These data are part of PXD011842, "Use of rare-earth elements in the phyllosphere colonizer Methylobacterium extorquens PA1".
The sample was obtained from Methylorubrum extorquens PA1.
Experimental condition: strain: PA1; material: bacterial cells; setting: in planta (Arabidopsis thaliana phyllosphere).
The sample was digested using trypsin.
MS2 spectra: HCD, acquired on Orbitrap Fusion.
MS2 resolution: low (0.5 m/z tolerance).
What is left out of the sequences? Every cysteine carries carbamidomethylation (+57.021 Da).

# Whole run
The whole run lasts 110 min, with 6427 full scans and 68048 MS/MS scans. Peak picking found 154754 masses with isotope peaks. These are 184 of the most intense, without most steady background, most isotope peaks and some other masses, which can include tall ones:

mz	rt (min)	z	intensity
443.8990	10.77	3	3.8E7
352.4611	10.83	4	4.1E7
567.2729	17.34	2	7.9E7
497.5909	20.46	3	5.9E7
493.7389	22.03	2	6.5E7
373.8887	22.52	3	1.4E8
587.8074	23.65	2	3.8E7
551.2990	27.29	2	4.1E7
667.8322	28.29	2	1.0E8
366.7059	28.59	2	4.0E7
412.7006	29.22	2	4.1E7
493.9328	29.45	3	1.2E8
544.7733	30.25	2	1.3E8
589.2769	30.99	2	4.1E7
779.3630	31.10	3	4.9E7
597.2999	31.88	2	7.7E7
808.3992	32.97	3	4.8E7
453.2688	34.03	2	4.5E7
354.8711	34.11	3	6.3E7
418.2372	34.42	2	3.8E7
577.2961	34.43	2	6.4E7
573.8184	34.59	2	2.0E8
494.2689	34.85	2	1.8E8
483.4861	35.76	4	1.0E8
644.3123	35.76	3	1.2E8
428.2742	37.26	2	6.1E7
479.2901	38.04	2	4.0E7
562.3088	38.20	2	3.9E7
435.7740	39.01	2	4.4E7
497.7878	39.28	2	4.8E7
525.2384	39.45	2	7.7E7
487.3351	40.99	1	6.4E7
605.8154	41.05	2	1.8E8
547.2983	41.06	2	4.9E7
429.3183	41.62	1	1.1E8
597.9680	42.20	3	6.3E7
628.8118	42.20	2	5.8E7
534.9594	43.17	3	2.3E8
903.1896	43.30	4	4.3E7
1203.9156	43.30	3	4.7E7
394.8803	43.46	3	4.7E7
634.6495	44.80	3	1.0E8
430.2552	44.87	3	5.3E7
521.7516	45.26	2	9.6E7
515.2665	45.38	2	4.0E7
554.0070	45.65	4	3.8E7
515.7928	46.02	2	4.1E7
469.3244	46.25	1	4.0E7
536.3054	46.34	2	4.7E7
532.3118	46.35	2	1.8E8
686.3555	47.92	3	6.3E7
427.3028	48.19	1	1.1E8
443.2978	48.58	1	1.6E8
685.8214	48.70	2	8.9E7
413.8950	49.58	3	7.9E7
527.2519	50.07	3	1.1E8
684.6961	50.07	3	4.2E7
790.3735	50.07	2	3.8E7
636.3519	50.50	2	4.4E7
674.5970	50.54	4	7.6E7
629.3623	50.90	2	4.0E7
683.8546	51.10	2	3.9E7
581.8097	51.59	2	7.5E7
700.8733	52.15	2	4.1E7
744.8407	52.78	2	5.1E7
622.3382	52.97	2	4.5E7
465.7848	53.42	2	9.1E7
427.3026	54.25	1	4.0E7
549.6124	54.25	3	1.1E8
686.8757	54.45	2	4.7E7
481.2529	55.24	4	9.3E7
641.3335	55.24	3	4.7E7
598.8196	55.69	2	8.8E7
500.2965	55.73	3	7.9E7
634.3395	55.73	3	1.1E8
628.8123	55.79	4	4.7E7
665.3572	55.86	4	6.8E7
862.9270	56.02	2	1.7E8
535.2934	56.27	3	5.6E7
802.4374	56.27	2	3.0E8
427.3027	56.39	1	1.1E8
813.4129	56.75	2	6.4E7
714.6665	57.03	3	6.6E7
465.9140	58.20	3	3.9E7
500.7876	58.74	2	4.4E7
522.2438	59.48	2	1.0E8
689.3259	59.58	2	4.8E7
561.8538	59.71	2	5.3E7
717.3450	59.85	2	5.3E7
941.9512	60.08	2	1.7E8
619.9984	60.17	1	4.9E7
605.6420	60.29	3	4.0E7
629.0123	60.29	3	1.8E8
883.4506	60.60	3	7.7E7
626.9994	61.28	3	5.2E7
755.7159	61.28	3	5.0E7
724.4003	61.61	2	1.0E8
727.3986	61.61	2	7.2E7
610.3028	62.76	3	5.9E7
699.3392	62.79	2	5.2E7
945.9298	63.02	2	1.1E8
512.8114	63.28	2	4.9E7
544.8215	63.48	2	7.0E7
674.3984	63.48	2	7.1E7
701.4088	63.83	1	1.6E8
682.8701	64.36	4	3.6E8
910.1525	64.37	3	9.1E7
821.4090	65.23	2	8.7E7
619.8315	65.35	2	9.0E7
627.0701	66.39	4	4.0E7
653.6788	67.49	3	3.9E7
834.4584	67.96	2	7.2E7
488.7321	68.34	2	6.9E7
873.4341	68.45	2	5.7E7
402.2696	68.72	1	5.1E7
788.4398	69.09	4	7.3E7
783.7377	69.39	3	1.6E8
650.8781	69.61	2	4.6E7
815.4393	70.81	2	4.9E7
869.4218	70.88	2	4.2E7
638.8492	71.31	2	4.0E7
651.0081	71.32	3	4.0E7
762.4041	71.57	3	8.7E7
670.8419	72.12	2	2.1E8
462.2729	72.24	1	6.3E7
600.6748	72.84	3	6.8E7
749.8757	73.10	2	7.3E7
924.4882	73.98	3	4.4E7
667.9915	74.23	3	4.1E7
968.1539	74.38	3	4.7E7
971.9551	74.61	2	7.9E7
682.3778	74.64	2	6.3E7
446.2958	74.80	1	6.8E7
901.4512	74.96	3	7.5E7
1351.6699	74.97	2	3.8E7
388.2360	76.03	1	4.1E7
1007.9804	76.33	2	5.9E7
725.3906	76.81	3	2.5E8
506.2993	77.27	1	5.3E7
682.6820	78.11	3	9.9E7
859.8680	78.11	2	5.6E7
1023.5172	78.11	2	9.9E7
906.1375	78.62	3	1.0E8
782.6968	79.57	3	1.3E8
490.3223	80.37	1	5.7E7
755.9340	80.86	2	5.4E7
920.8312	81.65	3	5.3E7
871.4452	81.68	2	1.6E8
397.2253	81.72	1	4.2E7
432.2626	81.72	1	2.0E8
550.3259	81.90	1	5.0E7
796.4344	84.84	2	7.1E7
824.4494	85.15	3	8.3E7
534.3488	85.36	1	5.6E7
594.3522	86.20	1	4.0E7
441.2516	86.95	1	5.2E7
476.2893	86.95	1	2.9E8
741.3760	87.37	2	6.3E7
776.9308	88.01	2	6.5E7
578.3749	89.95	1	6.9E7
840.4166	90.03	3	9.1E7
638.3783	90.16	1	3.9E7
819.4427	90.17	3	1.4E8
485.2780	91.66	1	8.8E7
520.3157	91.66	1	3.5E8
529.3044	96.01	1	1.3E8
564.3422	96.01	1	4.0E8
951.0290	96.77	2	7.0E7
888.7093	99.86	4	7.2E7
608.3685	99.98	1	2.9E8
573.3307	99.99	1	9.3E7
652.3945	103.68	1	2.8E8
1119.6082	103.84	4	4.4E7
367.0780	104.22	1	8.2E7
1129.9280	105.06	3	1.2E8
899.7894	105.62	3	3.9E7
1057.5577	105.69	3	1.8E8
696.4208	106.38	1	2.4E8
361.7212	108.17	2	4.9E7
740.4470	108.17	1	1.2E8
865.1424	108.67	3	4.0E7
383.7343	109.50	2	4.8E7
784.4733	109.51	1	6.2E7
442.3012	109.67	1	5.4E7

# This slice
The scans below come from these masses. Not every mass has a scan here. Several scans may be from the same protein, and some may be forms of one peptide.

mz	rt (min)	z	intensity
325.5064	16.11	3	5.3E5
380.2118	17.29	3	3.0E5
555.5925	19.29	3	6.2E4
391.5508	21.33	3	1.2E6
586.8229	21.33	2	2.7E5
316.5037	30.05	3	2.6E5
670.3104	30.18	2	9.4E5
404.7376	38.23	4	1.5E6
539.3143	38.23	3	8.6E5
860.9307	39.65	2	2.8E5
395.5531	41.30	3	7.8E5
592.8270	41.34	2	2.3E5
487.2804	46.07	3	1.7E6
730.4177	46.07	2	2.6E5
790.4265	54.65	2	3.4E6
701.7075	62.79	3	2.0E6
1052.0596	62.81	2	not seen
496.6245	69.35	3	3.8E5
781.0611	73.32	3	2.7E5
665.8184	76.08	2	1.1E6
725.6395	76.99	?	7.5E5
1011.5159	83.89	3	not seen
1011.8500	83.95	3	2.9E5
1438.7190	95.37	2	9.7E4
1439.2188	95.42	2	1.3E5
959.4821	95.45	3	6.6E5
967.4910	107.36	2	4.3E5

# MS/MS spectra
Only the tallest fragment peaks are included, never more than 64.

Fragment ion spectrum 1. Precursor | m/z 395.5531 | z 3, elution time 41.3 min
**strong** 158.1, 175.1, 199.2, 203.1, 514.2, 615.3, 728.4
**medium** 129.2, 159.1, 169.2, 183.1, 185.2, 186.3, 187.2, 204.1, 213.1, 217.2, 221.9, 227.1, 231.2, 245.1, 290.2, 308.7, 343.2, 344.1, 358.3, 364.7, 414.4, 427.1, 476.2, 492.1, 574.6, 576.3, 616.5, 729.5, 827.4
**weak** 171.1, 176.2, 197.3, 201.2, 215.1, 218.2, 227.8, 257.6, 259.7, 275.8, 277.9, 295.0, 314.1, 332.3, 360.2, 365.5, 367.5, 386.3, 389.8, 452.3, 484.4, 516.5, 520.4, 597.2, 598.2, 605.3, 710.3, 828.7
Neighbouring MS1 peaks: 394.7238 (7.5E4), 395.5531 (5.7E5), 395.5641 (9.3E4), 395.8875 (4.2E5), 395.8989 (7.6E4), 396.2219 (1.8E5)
Peak identities:
- 158.1: y1-NH3
- 175.1: y1
- 199.2: a2
- 257.6: y4²⁺
- 290.2: y2
- 358.3: b3
- 364.7: y6²⁺
- 389.8: prec-H2O³⁺
- 414.4: y7²⁺
- 427.1: y3
- 514.2: y4
- 615.3: y5
- 616.5: y5 13C
- 728.4: y6
- 729.5: y6 13C
- 827.4: y7
Shortlist: {"ILMVLTSHDR": "99%"}
From: ThiJ/PfpI domain protein (Mchl_4837, B7KSD5, Methylorubrum extorquens)

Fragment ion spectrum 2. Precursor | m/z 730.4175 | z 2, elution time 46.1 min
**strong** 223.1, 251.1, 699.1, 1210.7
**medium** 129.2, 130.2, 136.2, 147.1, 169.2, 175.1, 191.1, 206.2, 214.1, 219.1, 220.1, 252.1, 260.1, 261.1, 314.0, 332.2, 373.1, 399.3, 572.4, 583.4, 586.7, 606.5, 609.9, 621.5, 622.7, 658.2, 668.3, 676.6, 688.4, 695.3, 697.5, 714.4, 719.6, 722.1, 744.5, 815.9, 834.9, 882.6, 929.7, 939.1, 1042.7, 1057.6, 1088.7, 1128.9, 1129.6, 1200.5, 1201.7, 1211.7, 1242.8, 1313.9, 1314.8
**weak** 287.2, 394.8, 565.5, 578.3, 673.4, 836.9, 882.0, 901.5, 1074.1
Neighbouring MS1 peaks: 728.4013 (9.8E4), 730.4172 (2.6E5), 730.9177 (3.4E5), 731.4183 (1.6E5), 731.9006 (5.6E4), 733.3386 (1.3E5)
Peak identities:
- 147.1: y1
- 191.1: a2
- 219.1: b2
- 260.1: y2
- 332.2: b3
- 373.1: y3
- 621.5: y11²⁺
- 658.2: y6
- 1057.6: y9
- 1128.9: y10
- 1200.5: b11
- 1313.9: b12
Shortlist: {"AFIAENRPTSLLK": "98%"}
From: Short-chain dehydrogenase/reductase SDR (Mchl_3449, B7KUP0, Methylorubrum extorquens)

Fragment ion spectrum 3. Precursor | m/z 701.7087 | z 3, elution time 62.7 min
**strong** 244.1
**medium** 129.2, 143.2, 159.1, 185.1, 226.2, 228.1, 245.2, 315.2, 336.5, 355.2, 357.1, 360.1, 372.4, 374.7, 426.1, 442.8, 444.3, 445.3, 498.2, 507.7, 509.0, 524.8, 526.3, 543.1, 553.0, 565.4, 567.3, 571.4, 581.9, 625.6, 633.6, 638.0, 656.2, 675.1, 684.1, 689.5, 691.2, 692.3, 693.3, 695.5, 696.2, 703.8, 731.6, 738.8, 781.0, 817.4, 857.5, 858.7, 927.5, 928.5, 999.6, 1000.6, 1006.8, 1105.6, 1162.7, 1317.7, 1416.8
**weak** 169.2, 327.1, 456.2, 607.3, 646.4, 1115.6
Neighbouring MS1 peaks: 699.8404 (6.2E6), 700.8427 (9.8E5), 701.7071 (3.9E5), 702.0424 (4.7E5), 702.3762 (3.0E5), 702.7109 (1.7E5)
Peak identities:
- 129.2: y1-H2O
- 159.1: a2
- 169.2: b2-H2O
- 226.2: y2-H2O or b3-H2O
- 244.1: y2 or b3
- 315.2: b4
- 426.1: b5-H2O
- 444.3: b5
- 543.1: b6
- 581.9: y11²⁺
- 625.6: y12²⁺
- 675.1: y13²⁺
- 731.6: y14²⁺
- 781.0: y15²⁺
- 1162.7: y11
Shortlist: {"DAGAEVVLVSPEGGRPPLDPK": "90%"}
From: ThiJ/PfpI domain protein (Mchl_4837, B7KSD5, Methylorubrum extorquens)

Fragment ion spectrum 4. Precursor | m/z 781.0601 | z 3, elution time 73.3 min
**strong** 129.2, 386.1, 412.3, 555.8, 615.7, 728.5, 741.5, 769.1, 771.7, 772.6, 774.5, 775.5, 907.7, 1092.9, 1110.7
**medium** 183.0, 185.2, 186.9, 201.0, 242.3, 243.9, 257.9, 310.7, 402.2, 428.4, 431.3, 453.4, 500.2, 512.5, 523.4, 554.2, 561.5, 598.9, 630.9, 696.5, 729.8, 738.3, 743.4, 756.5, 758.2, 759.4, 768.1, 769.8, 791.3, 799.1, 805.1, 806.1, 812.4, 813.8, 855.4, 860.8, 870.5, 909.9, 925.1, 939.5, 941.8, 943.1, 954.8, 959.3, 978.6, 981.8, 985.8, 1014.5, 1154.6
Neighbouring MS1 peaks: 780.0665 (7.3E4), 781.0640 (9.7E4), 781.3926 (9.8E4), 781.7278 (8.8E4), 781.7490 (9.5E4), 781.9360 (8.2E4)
Peak identities:
- 386.1: b5
- 428.4: y7²⁺
- 500.2: a7
- 756.5: y6
- 855.4: y7
- 907.7: y16²⁺
- 943.1: y17²⁺
- 978.6: y18²⁺
- 1154.6: y10-H2O
Shortlist: {"AAGGEAAPTLESNSMVVLMTHVR": "90%"}
From: LysR family transcriptional regulator (BK022_05305, A0A1S1P8E1, Methylorubrum extorquens)

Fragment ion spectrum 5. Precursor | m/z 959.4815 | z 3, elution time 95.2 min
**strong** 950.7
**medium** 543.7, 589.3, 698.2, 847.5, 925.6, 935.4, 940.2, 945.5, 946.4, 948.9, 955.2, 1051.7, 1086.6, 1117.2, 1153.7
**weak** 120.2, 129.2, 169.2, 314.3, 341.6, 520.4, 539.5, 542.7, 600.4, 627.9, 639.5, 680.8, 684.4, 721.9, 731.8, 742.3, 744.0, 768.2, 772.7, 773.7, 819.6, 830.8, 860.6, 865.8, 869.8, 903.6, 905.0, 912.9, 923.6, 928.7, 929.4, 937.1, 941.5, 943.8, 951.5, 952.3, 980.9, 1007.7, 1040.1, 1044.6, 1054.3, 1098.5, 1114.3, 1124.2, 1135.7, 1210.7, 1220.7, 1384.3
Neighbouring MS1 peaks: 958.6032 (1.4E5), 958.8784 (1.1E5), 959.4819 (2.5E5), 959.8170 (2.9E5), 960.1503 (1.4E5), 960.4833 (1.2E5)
Peak identities:
- 539.5: b5
- 543.7: y12²⁺
- 721.9: y15-H2O²⁺
- 742.3: y8-H2O
- 847.5: y9
- 935.4: b9-NH3 or b17-H2O²⁺
- 952.3: b9
- 1086.6: y12
Shortlist: {"LAQPEEVANMVAYLCTPAASATTGAALR": "60%"}
From: Short-chain dehydrogenase/reductase SDR (Mchl_3449, B7KUP0, Methylorubrum extorquens), if the peptide is right

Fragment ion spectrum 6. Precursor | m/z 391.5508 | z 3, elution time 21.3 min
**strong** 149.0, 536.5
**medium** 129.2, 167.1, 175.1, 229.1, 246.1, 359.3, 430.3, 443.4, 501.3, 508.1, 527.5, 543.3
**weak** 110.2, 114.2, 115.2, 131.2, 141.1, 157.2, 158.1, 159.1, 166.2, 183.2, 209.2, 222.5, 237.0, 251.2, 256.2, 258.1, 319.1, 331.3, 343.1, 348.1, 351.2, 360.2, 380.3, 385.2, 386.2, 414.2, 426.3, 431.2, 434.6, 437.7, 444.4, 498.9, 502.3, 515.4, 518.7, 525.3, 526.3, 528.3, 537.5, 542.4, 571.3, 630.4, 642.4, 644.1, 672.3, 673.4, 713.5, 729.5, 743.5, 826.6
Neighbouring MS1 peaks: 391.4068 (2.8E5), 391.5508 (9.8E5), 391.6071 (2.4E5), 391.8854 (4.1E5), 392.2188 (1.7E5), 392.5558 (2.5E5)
Peak identities:
- 157.2: y1-H2O
- 159.1: b2
- 175.1: y1
- 229.1: y2-NH3
- 246.1: y2
- 251.2: y5²⁺
- 359.3: y3
- 360.2: y3 13C
- 430.3: y4
- 431.2: y4 13C
- 443.4: y8²⁺
- 501.3: y5
- 502.3: y5 13C
- 508.1: y9²⁺
- 525.3: b5-H2O
- 527.5: y10-H2O²⁺
- 536.5: y10²⁺
- 543.3: b5
- 630.4: y6
- 672.3: b6
- 673.4: b6 13C
- 729.5: y7
Shortlist: {"TGERVEAAIAR": "99%"}
From: Short-chain dehydrogenase/reductase SDR (Mchl_3449, B7KUP0, Methylorubrum extorquens)

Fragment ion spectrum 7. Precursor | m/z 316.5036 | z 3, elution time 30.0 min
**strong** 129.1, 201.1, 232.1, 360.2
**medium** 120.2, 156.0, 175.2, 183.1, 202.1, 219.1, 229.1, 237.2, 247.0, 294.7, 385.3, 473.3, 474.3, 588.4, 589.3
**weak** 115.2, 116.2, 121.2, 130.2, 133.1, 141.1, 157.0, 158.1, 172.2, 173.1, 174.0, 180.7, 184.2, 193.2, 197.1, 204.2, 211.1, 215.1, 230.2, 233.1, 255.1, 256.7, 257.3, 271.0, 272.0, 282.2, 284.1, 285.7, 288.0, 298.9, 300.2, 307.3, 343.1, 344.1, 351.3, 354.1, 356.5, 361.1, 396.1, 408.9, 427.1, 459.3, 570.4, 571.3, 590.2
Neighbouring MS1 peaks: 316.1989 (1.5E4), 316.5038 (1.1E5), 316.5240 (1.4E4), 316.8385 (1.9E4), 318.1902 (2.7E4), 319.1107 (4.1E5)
Peak identities:
- 175.2: y1
- 215.1: y2-NH3
- 219.1: a2
- 229.1: b2-H2O or b4-H2O²⁺
- 232.1: y2
- 237.2: y4²⁺
- 247.0: b2
- 294.7: y5²⁺ or b5²⁺
- 360.2: b3 or y3
- 473.3: y4
- 474.3: y4 13C
- 588.4: y5
- 589.3: y5 13C
Shortlist: {"MDIDLKGR": "99%"}
From: Short-chain dehydrogenase/reductase SDR (Mchl_3449, B7KUP0, Methylorubrum extorquens)

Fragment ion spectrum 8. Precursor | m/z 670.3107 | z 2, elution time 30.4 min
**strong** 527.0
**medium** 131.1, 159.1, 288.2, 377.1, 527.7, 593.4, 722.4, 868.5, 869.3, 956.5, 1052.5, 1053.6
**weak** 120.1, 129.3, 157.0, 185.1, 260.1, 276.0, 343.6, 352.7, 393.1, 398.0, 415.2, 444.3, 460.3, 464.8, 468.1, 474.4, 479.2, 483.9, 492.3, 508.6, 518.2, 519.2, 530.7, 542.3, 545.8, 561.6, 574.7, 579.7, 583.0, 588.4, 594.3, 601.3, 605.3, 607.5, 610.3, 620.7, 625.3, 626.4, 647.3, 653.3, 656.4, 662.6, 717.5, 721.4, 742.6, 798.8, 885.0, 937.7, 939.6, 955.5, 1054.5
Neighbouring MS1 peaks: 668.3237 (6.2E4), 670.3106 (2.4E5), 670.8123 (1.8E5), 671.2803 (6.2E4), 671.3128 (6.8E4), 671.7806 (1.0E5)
Peak identities:
- 120.1: immonium F
- 131.1: a2
- 159.1: b2
- 260.1: a3
- 288.2: b3
- 377.1: y3
- 444.3: a5
- 474.4: y4-H2O
- 492.3: y4
- 527.0: y9²⁺
- 593.4: y5
- 594.3: y5 13C
- 601.3: b6-H2O
- 721.4: y6
- 868.5: y7
- 955.5: y8
- 1052.5: y9
Shortlist: {"SAEPSFQTDTTR": "99%"}
From: ThiJ/PfpI domain protein (Mchl_4837, B7KSD5, Methylorubrum extorquens)

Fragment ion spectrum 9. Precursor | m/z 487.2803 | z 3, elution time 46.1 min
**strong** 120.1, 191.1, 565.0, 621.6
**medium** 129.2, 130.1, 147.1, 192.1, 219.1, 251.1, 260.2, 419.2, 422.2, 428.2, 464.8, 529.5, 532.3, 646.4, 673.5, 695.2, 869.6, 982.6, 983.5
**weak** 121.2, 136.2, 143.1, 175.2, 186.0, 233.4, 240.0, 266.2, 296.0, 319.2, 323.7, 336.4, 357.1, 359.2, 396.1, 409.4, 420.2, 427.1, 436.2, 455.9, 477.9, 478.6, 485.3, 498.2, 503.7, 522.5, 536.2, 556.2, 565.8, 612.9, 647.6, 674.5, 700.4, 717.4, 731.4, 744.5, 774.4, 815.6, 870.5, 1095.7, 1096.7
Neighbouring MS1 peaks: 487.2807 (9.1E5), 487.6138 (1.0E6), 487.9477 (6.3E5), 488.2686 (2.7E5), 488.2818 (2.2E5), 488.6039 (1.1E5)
Same neutral mass as scan 2, at another charge and at about the same time. Shared peaks include scan 2's b2, y1, y2 and y11²⁺.
Peak identities:
- 120.1: immonium F
- 129.2: y1-H2O
- 147.1: y1
- 191.1: a2
- 219.1: b2
- 260.2: y2
- 323.7: b6²⁺
- 455.9: y8-H2O²⁺
- 464.8: y8²⁺
- 529.5: y9²⁺
- 532.3: b5
- 565.0: y10²⁺
- 621.6: y11²⁺
- 646.4: b6
- 695.2: y12²⁺
Shortlist: {"AFIAENRPTSLLK": "98%"}
From: Short-chain dehydrogenase/reductase SDR (Mchl_3449, B7KUP0, Methylorubrum extorquens)

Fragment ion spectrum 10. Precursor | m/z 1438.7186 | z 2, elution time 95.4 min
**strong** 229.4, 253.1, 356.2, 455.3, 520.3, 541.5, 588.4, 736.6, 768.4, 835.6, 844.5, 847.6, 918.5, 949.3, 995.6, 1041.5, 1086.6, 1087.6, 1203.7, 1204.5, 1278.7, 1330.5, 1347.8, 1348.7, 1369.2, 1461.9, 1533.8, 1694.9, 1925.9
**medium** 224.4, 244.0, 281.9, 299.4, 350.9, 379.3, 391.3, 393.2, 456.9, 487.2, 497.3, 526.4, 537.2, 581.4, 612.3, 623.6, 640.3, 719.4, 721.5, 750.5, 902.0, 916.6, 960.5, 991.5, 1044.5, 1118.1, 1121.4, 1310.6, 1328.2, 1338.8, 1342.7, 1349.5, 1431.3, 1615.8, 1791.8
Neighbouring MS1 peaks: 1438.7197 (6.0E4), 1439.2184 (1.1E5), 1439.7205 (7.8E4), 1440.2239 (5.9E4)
Peak identities:
- 393.2: b4-NH3
- 487.2: y5
- 588.4: y6
- 750.5: b7-NH3
- 847.6: y9
- 918.5: y10
- 1086.6: y12
- 1087.6: y12 13C
- 1347.8: y14
- 1694.9: y17
Shortlist: {"LAQPEEVANMVAYLCTPAASATTGAALR": "90%"}
From: Short-chain dehydrogenase/reductase SDR (Mchl_3449, B7KUP0, Methylorubrum extorquens)

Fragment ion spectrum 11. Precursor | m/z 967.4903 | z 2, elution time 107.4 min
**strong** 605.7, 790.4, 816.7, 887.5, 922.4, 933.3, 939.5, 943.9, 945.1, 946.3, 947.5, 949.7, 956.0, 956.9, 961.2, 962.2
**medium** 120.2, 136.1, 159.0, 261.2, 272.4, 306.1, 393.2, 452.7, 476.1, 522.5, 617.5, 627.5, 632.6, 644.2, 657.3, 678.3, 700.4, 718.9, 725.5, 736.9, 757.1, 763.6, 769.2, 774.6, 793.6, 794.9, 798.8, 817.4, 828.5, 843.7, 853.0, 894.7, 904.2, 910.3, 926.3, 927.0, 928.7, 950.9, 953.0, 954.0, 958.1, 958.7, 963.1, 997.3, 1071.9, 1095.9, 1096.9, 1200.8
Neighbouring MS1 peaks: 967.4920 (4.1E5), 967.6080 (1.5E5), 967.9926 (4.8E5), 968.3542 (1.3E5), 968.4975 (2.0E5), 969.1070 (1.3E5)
Peak identities:
- 120.2: immonium F
- 136.1: immonium Y
- 306.1: b3
- 393.2: y3
- 816.7: y6
- 887.5: y7
- 1071.9: y9
- 1200.8: y10
Shortlist: {"TGFWLEELAAPYYVFK": "90%"}
From: ThiJ/PfpI domain protein (Mchl_4837, B7KSD5, Methylorubrum extorquens)

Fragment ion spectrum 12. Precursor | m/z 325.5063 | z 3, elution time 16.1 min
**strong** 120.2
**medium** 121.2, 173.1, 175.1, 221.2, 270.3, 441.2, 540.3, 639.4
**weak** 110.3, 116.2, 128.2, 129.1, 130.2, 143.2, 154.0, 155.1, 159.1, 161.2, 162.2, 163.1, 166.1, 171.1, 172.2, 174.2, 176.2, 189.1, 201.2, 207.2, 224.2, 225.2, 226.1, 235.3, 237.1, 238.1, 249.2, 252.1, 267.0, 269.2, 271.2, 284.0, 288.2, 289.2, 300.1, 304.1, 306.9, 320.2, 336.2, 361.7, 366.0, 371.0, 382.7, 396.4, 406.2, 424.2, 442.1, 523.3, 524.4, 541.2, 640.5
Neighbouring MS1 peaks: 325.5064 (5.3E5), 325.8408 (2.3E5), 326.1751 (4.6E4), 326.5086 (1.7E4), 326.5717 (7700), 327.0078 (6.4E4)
Peak identities: none
Shortlist: unknown

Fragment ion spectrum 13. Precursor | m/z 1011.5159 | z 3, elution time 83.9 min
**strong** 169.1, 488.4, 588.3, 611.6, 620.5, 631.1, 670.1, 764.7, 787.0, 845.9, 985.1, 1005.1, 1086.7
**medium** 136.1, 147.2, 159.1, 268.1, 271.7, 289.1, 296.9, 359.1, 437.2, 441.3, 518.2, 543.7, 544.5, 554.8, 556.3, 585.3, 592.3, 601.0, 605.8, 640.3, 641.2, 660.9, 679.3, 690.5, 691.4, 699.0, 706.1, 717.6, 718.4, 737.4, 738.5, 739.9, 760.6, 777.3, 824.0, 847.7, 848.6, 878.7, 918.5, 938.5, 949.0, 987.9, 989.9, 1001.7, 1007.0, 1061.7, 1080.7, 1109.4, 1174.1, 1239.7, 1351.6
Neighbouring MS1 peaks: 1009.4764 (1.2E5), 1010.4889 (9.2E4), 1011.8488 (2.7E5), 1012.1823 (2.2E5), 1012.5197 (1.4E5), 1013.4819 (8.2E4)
Against scan 10, this peptide measures about 156.10 Da heavier. Recurring here: scan 10's y6, y9, y10 and y12.
Peak identities:
- 136.1: immonium Y
- 359.1: y3
- 441.3: a4
- 554.8: b10²⁺
- 588.3: y6
- 620.5: b11²⁺
- 670.1: b12²⁺
- 760.6: y8
- 787.0: b14²⁺
- 847.7: y9
- 918.5: y10
- 989.9: y11
- 1086.7: y12
- 1239.7: b11
Shortlist: {"RLAQPEEVANMVAYLCTPAASATTGAALR": "90%"}
From: Short-chain dehydrogenase/reductase SDR (Mchl_3449, B7KUP0, Methylorubrum extorquens)

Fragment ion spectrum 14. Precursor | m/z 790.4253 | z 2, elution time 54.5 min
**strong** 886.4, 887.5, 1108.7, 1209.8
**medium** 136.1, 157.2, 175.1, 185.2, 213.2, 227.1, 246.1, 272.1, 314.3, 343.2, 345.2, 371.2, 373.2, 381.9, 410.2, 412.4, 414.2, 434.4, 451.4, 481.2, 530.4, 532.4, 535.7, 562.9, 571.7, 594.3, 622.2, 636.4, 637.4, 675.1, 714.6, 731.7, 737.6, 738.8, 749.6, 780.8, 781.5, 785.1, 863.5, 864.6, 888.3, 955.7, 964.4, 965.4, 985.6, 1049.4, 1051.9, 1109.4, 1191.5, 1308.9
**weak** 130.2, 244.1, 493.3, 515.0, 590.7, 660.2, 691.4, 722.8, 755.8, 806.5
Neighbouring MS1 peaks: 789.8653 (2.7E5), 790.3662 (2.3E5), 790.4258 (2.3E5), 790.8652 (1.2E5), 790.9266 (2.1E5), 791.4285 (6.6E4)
Peak identities:
- 136.1: immonium Y
- 175.1: y1
- 244.1: a3
- 246.1: y2
- 272.1: b3
- 343.2: a4
- 345.2: y3
- 371.2: b4
- 636.4: y6
- 637.4: y6 13C
- 749.6: y7
- 781.5: prec-H2O²⁺
- 806.5: y8
- 863.5: y9
- 864.6: y9 13C
- 964.4: y10
- 965.4: y10 13C
- 1108.7: y12
- 1209.8: y13
- 1308.9: y14
Shortlist: {"SALVTGSTGGIGYAVAR": "99%"}
From: Short-chain dehydrogenase/reductase SDR (Mchl_3449, B7KUP0, Methylorubrum extorquens)

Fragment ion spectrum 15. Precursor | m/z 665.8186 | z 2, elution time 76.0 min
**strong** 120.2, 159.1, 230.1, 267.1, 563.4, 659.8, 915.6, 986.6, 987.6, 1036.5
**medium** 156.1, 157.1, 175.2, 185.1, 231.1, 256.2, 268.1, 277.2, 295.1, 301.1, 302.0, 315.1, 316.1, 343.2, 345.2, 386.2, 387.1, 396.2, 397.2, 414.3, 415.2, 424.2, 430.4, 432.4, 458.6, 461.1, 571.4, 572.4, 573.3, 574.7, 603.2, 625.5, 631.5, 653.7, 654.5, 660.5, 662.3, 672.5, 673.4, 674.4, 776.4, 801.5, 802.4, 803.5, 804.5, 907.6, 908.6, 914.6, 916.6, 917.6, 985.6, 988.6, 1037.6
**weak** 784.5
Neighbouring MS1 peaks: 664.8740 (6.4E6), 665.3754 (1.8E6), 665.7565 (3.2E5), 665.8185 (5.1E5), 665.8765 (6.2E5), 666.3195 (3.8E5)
Peak identities:
- 157.1: y1-H2O
- 175.2: y1
- 267.1: a2
- 277.2: b2-H2O
- 295.1: b2
- 345.2: y3
- 396.2: a3
- 414.3: y4-H2O
- 424.2: b3
- 432.4: y4
- 563.4: y5
- 662.3: y6
- 776.4: y7
- 907.6: y8
- 908.6: y8 13C
- 1036.5: y9
- 1037.6: y9 13C
Shortlist: {"FFEMNVMSGIR": "99%"}
From: Short-chain dehydrogenase/reductase SDR (Mchl_3449, B7KUP0, Methylorubrum extorquens)

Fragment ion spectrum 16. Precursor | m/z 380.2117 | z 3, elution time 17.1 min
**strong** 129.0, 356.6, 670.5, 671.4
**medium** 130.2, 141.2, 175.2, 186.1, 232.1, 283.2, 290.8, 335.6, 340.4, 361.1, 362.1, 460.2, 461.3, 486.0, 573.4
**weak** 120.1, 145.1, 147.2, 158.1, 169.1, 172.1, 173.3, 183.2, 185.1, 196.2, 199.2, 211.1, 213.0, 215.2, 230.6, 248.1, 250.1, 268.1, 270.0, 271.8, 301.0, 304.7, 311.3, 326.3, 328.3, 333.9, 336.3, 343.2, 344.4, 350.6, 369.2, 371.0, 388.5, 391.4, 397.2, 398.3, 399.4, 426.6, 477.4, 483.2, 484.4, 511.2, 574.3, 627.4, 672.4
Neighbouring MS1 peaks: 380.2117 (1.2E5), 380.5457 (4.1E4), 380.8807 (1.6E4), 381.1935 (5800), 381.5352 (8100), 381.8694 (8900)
Peak identities:
- 141.2: a2
- 158.1: y1-NH3
- 169.1: b2
- 175.2: y1
- 215.2: y2-NH3
- 232.1: y2
- 335.6: y6²⁺
- 340.4: b7²⁺
- 343.2: y3-H2O
- 356.6: y10³⁺
- 361.1: y3
- 460.2: y4
- 461.3: y4 13C
- 486.0: y9²⁺
- 573.4: y5
- 574.3: y5 13C
- 670.5: y6
- 671.4: y6 13C
Shortlist: {"APDGKPLVEGR": "99%"}
From: ThiJ/PfpI domain protein (Mchl_4837, B7KSD5, Methylorubrum extorquens)

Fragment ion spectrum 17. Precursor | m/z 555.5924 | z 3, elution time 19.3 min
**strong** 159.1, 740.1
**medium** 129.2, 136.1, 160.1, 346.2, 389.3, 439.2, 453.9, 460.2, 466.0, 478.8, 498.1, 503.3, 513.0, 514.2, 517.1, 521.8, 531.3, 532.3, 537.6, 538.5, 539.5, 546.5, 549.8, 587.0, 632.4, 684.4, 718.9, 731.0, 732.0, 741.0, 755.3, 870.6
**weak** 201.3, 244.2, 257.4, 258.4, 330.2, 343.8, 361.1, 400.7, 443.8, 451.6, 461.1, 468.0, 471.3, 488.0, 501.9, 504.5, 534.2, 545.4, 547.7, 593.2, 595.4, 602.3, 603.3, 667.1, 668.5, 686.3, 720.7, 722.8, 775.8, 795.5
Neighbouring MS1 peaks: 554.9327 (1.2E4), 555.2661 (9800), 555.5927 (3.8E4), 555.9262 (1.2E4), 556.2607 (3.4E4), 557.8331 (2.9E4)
Peak identities:
- 136.1: immonium Y
- 159.1: a2
- 346.2: y3
- 460.2: y4
- 461.1: y4 13C
- 514.2: y5-NH3
- 531.3: y5
- 532.3: y5 13C
- 549.8: prec-H2O³⁺
- 632.4: y6
- 684.4: b6
- 731.0: y13-H2O²⁺
- 740.1: y13²⁺
- 755.3: b7
- 795.5: y7
- 870.6: b8
Shortlist: {"SVPREDADYTANGNR": "99%"}
From: D-cysteine desulfhydrase family protein (KEC54_13240, A0AAX3WP18, Methylorubrum extorquens)

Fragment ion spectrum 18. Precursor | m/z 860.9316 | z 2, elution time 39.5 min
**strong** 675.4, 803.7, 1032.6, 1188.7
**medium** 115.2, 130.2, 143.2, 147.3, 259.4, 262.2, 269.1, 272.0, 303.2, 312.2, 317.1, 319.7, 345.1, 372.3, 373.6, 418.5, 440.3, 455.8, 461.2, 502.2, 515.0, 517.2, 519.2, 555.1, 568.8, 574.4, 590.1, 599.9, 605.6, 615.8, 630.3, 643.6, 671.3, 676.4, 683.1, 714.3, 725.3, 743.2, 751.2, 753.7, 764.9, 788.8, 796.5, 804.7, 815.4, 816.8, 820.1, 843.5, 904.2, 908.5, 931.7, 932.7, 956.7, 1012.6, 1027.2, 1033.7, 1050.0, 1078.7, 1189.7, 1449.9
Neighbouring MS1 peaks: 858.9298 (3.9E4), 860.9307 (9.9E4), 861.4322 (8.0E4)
Peak identities:
- 115.2: a2
- 130.2: y1-NH3
- 143.2: b2
- 147.3: y1
- 272.0: b3
- 303.2: y3
- 345.1: a4
- 461.2: y5
- 574.4: y6
- 590.1: b6
- 671.3: b7-H2O
- 675.4: y7
- 676.4: y7 13C
- 803.7: y8
- 804.7: y8 13C
- 931.7: y9
- 932.7: y9 13C
- 1032.6: y10
- 1033.7: y10 13C
- 1188.7: y12
- 1189.7: y12 13C
- 1449.9: y14
Shortlist: {"AAETCGVTQQTLSAGVK": "99%"}
From: LysR family transcriptional regulator (BK022_05305, A0A1S1P8E1, Methylorubrum extorquens)

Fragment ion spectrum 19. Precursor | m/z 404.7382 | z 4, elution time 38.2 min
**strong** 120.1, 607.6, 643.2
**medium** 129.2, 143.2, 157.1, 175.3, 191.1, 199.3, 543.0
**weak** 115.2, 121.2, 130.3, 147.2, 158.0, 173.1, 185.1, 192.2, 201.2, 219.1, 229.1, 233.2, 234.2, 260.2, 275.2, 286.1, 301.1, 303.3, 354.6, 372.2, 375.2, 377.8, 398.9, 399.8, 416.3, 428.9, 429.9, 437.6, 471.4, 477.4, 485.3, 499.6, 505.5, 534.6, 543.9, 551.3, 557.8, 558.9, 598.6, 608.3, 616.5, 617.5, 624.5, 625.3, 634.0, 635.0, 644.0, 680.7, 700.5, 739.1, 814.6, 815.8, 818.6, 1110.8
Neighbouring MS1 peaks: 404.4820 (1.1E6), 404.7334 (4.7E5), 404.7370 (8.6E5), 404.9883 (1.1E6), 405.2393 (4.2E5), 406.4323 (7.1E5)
Against scan 2, the neutral mass is about 156.10 Da heavier. The peaks in common include scan 2's b2. Moved by the same mass: scan 2's y1 to 303.3 (y2 here), y2 to 416.3 (y3 here), y6 to 814.6 (y7 here).
Peak identities:
- 120.1: immonium F
- 157.1: y1-H2O
- 175.3: y1
- 191.1: a2
- 201.2: b2-H2O
- 219.1: b2
- 303.3: y2
- 416.3: y3
- 543.0: y9²⁺
- 598.6: y10-H2O²⁺ or y5-H2O
- 607.6: y10²⁺
- 616.5: y5
- 617.5: y5 13C
- 643.2: y11²⁺
- 700.5: y6-NH3
- 814.6: y7
- 815.8: y7 13C
Shortlist: {"AFIAENRPTSLLKR": "99%"}
From: Short-chain dehydrogenase/reductase SDR (Mchl_3449, B7KUP0, Methylorubrum extorquens)

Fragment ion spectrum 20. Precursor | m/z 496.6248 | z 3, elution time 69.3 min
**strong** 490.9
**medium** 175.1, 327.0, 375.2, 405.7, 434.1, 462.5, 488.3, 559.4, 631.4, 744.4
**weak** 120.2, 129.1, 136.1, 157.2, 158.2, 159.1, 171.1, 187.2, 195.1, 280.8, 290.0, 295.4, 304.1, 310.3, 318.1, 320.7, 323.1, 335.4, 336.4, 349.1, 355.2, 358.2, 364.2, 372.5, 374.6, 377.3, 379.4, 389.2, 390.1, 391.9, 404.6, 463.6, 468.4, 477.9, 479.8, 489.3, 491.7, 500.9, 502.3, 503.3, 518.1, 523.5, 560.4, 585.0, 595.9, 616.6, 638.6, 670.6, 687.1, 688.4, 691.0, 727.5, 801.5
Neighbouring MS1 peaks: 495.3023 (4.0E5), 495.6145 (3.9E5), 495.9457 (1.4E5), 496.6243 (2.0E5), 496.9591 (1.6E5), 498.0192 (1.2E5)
Peak identities:
- 120.2: immonium F
- 175.1: y1
- 304.1: y2
- 358.2: y3-NH3
- 375.2: y3
- 488.3: y4
- 489.3: y4 13C
- 490.9: prec-H2O³⁺
- 559.4: y10²⁺ or y5
- 631.4: b5
- 744.4: y7 or b6
- 801.5: b7
Shortlist: {"KLEFLLGQALAER": "99%"}
From: D-cysteine desulfhydrase family protein (KEC54_13240, A0AAX3WP18, Methylorubrum extorquens)

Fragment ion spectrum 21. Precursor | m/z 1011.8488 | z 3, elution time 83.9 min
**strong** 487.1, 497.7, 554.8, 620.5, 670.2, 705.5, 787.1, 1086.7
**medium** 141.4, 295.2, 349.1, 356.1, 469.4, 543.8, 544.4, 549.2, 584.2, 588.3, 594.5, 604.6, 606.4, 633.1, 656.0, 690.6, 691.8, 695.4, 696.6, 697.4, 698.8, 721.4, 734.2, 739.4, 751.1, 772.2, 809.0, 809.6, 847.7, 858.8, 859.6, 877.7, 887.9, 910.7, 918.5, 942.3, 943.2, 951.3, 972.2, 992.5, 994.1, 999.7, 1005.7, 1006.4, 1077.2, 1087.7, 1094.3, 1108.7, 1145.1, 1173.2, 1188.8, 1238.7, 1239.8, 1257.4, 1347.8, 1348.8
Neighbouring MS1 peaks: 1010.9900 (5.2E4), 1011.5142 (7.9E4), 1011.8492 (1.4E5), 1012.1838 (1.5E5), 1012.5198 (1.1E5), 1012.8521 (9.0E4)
Peak identities:
- 469.4: b4
- 487.1: y5
- 497.7: b9²⁺
- 543.8: y12²⁺
- 554.8: b10²⁺
- 588.3: y6
- 594.5: y13²⁺
- 620.5: b11²⁺
- 670.2: b12²⁺
- 695.4: b6
- 705.5: b13²⁺
- 787.1: b14²⁺
- 918.5: y10
- 1005.7: prec-H2O³⁺
- 1086.7: y12
- 1087.7: y12 13C
- 1108.7: b10
- 1347.8: y14
Shortlist: {"RLAQPEEVANMVAYLCTPAASATTGAALR as its M+1 isotope": "99%"}
From: Short-chain dehydrogenase/reductase SDR (Mchl_3449, B7KUP0, Methylorubrum extorquens)

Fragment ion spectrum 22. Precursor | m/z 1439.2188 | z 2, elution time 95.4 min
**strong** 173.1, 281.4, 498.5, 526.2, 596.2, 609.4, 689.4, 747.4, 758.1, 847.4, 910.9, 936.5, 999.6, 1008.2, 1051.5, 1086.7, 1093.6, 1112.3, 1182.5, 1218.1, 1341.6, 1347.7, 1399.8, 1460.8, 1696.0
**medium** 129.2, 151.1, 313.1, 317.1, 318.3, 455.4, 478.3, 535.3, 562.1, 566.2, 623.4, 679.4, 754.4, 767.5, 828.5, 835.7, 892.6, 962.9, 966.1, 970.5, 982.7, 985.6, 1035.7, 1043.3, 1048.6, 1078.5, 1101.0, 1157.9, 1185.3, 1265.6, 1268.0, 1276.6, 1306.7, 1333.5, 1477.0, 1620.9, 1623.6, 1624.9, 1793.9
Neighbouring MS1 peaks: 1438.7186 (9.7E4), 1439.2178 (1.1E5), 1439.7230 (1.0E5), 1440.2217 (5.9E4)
Peak identities:
- 313.1: b3
- 689.4: y7
- 767.5: b7
- 847.4: y9
- 962.9: y19²⁺
- 1086.7: y12
- 1182.5: b11
- 1347.7: y14
- 1460.8: y15
- 1623.6: y16
- 1793.9: y18
Shortlist: {"LAQPEEVANMVAYLCTPAASATTGAALR as its M+1 isotope": "90%"}
From: Short-chain dehydrogenase/reductase SDR (Mchl_3449, B7KUP0, Methylorubrum extorquens)

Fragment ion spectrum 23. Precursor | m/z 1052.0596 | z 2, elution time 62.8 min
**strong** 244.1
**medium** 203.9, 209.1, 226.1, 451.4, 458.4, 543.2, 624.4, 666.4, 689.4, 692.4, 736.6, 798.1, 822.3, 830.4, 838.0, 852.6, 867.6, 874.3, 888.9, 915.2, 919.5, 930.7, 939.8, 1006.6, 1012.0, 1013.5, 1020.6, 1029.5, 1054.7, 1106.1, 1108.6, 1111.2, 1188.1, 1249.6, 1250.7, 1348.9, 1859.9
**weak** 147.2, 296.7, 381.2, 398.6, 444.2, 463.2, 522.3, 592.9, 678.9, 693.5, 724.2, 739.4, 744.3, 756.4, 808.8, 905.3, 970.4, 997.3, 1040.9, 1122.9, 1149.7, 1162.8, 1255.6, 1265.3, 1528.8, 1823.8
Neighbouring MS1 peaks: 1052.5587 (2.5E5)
Peak identities:
- 147.2: y1
- 226.1: y2-H2O or b3-H2O
- 244.1: y2 or b3
- 444.2: b5
- 543.2: b6
- 624.4: b7-H2O
- 666.4: y6
- 830.4: y16²⁺
- 919.5: y9-NH3
- 930.7: y18²⁺ or b19²⁺
- 1020.6: b11-H2O
- 1149.7: b12-H2O
- 1249.6: y12
- 1250.7: y12 13C
- 1859.9: y18 or b19
Shortlist: {"DAGAEVVLVSPEGGRPPLDPK": "99%"}
From: ThiJ/PfpI domain protein (Mchl_4837, B7KSD5, Methylorubrum extorquens)

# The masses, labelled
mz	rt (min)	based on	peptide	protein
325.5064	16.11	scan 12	not assigned	-
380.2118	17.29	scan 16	APDGKPLVEGR	ThiJ/PfpI domain protein (B7KSD5)
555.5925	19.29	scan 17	SVPREDADYTANGNR	D-cysteine desulfhydrase family protein (A0AAX3WP18)
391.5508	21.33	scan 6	TGERVEAAIAR	Short-chain dehydrogenase/reductase SDR (B7KUP0)
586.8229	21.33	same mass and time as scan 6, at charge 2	TGERVEAAIAR	Short-chain dehydrogenase/reductase SDR (B7KUP0)
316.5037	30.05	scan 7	MDIDLKGR	Short-chain dehydrogenase/reductase SDR (B7KUP0)
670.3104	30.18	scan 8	SAEPSFQTDTTR	ThiJ/PfpI domain protein (B7KSD5)
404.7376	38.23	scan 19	AFIAENRPTSLLKR	Short-chain dehydrogenase/reductase SDR (B7KUP0)
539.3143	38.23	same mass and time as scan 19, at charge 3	AFIAENRPTSLLKR	Short-chain dehydrogenase/reductase SDR (B7KUP0)
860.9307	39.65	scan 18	AAETCGVTQQTLSAGVK	LysR family transcriptional regulator (A0A1S1P8E1)
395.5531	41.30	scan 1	ILMVLTSHDR	ThiJ/PfpI domain protein (B7KSD5)
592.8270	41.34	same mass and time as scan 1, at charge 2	ILMVLTSHDR	ThiJ/PfpI domain protein (B7KSD5)
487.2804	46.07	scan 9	AFIAENRPTSLLK	Short-chain dehydrogenase/reductase SDR (B7KUP0)
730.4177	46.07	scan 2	AFIAENRPTSLLK	Short-chain dehydrogenase/reductase SDR (B7KUP0)
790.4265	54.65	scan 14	SALVTGSTGGIGYAVAR	Short-chain dehydrogenase/reductase SDR (B7KUP0)
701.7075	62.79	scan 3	DAGAEVVLVSPEGGRPPLDPK	ThiJ/PfpI domain protein (B7KSD5)
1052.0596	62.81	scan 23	DAGAEVVLVSPEGGRPPLDPK	ThiJ/PfpI domain protein (B7KSD5)
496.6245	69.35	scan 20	KLEFLLGQALAER	D-cysteine desulfhydrase family protein (A0AAX3WP18)
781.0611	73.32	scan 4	AAGGEAAPTLESNSMVVLMTHVR	LysR family transcriptional regulator (A0A1S1P8E1)
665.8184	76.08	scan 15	FFEMNVMSGIR	Short-chain dehydrogenase/reductase SDR (B7KUP0)
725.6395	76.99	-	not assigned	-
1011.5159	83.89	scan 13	RLAQPEEVANMVAYLCTPAASATTGAALR	Short-chain dehydrogenase/reductase SDR (B7KUP0)
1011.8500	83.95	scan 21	RLAQPEEVANMVAYLCTPAASATTGAALR as its M+1 isotope	Short-chain dehydrogenase/reductase SDR (B7KUP0)
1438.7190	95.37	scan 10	LAQPEEVANMVAYLCTPAASATTGAALR	Short-chain dehydrogenase/reductase SDR (B7KUP0)
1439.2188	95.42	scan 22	LAQPEEVANMVAYLCTPAASATTGAALR as its M+1 isotope	Short-chain dehydrogenase/reductase SDR (B7KUP0)
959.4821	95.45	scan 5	LAQPEEVANMVAYLCTPAASATTGAALR (uncertain)	Short-chain dehydrogenase/reductase SDR (B7KUP0), if the peptide is right
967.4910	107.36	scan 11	TGFWLEELAAPYYVFK	ThiJ/PfpI domain protein (B7KSD5)

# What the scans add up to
- Scans 1, 3, 8, 11, 16 and 23: 5 peptides of ThiJ/PfpI domain protein (Mchl_4837, B7KSD5, Methylorubrum extorquens). These scans cover residues 3-12, 20-68 and 144-154 of its 227 residues.
- Scans 2, 6, 7, 9, 10, 13, 14, 15, 19, 21 and 22: 8 peptides of Short-chain dehydrogenase/reductase SDR (Mchl_3449, B7KUP0, Methylorubrum extorquens). These scans cover residues 1-25, 40-50, 109-119 and 212-253 of its 263 residues. Scan 5 may belong here too.
- Scans 4 and 18: 2 peptides of LysR family transcriptional regulator (BK022_05305, A0A1S1P8E1, Methylorubrum extorquens). These scans cover residues 20-36 and 209-231 of its 311 residues.
- Scans 17 and 20: 2 peptides of D-cysteine desulfhydrase family protein (KEC54_13240, A0AAX3WP18, Methylorubrum extorquens). These scans cover residues 56-68 and 104-118 of its 335 residues.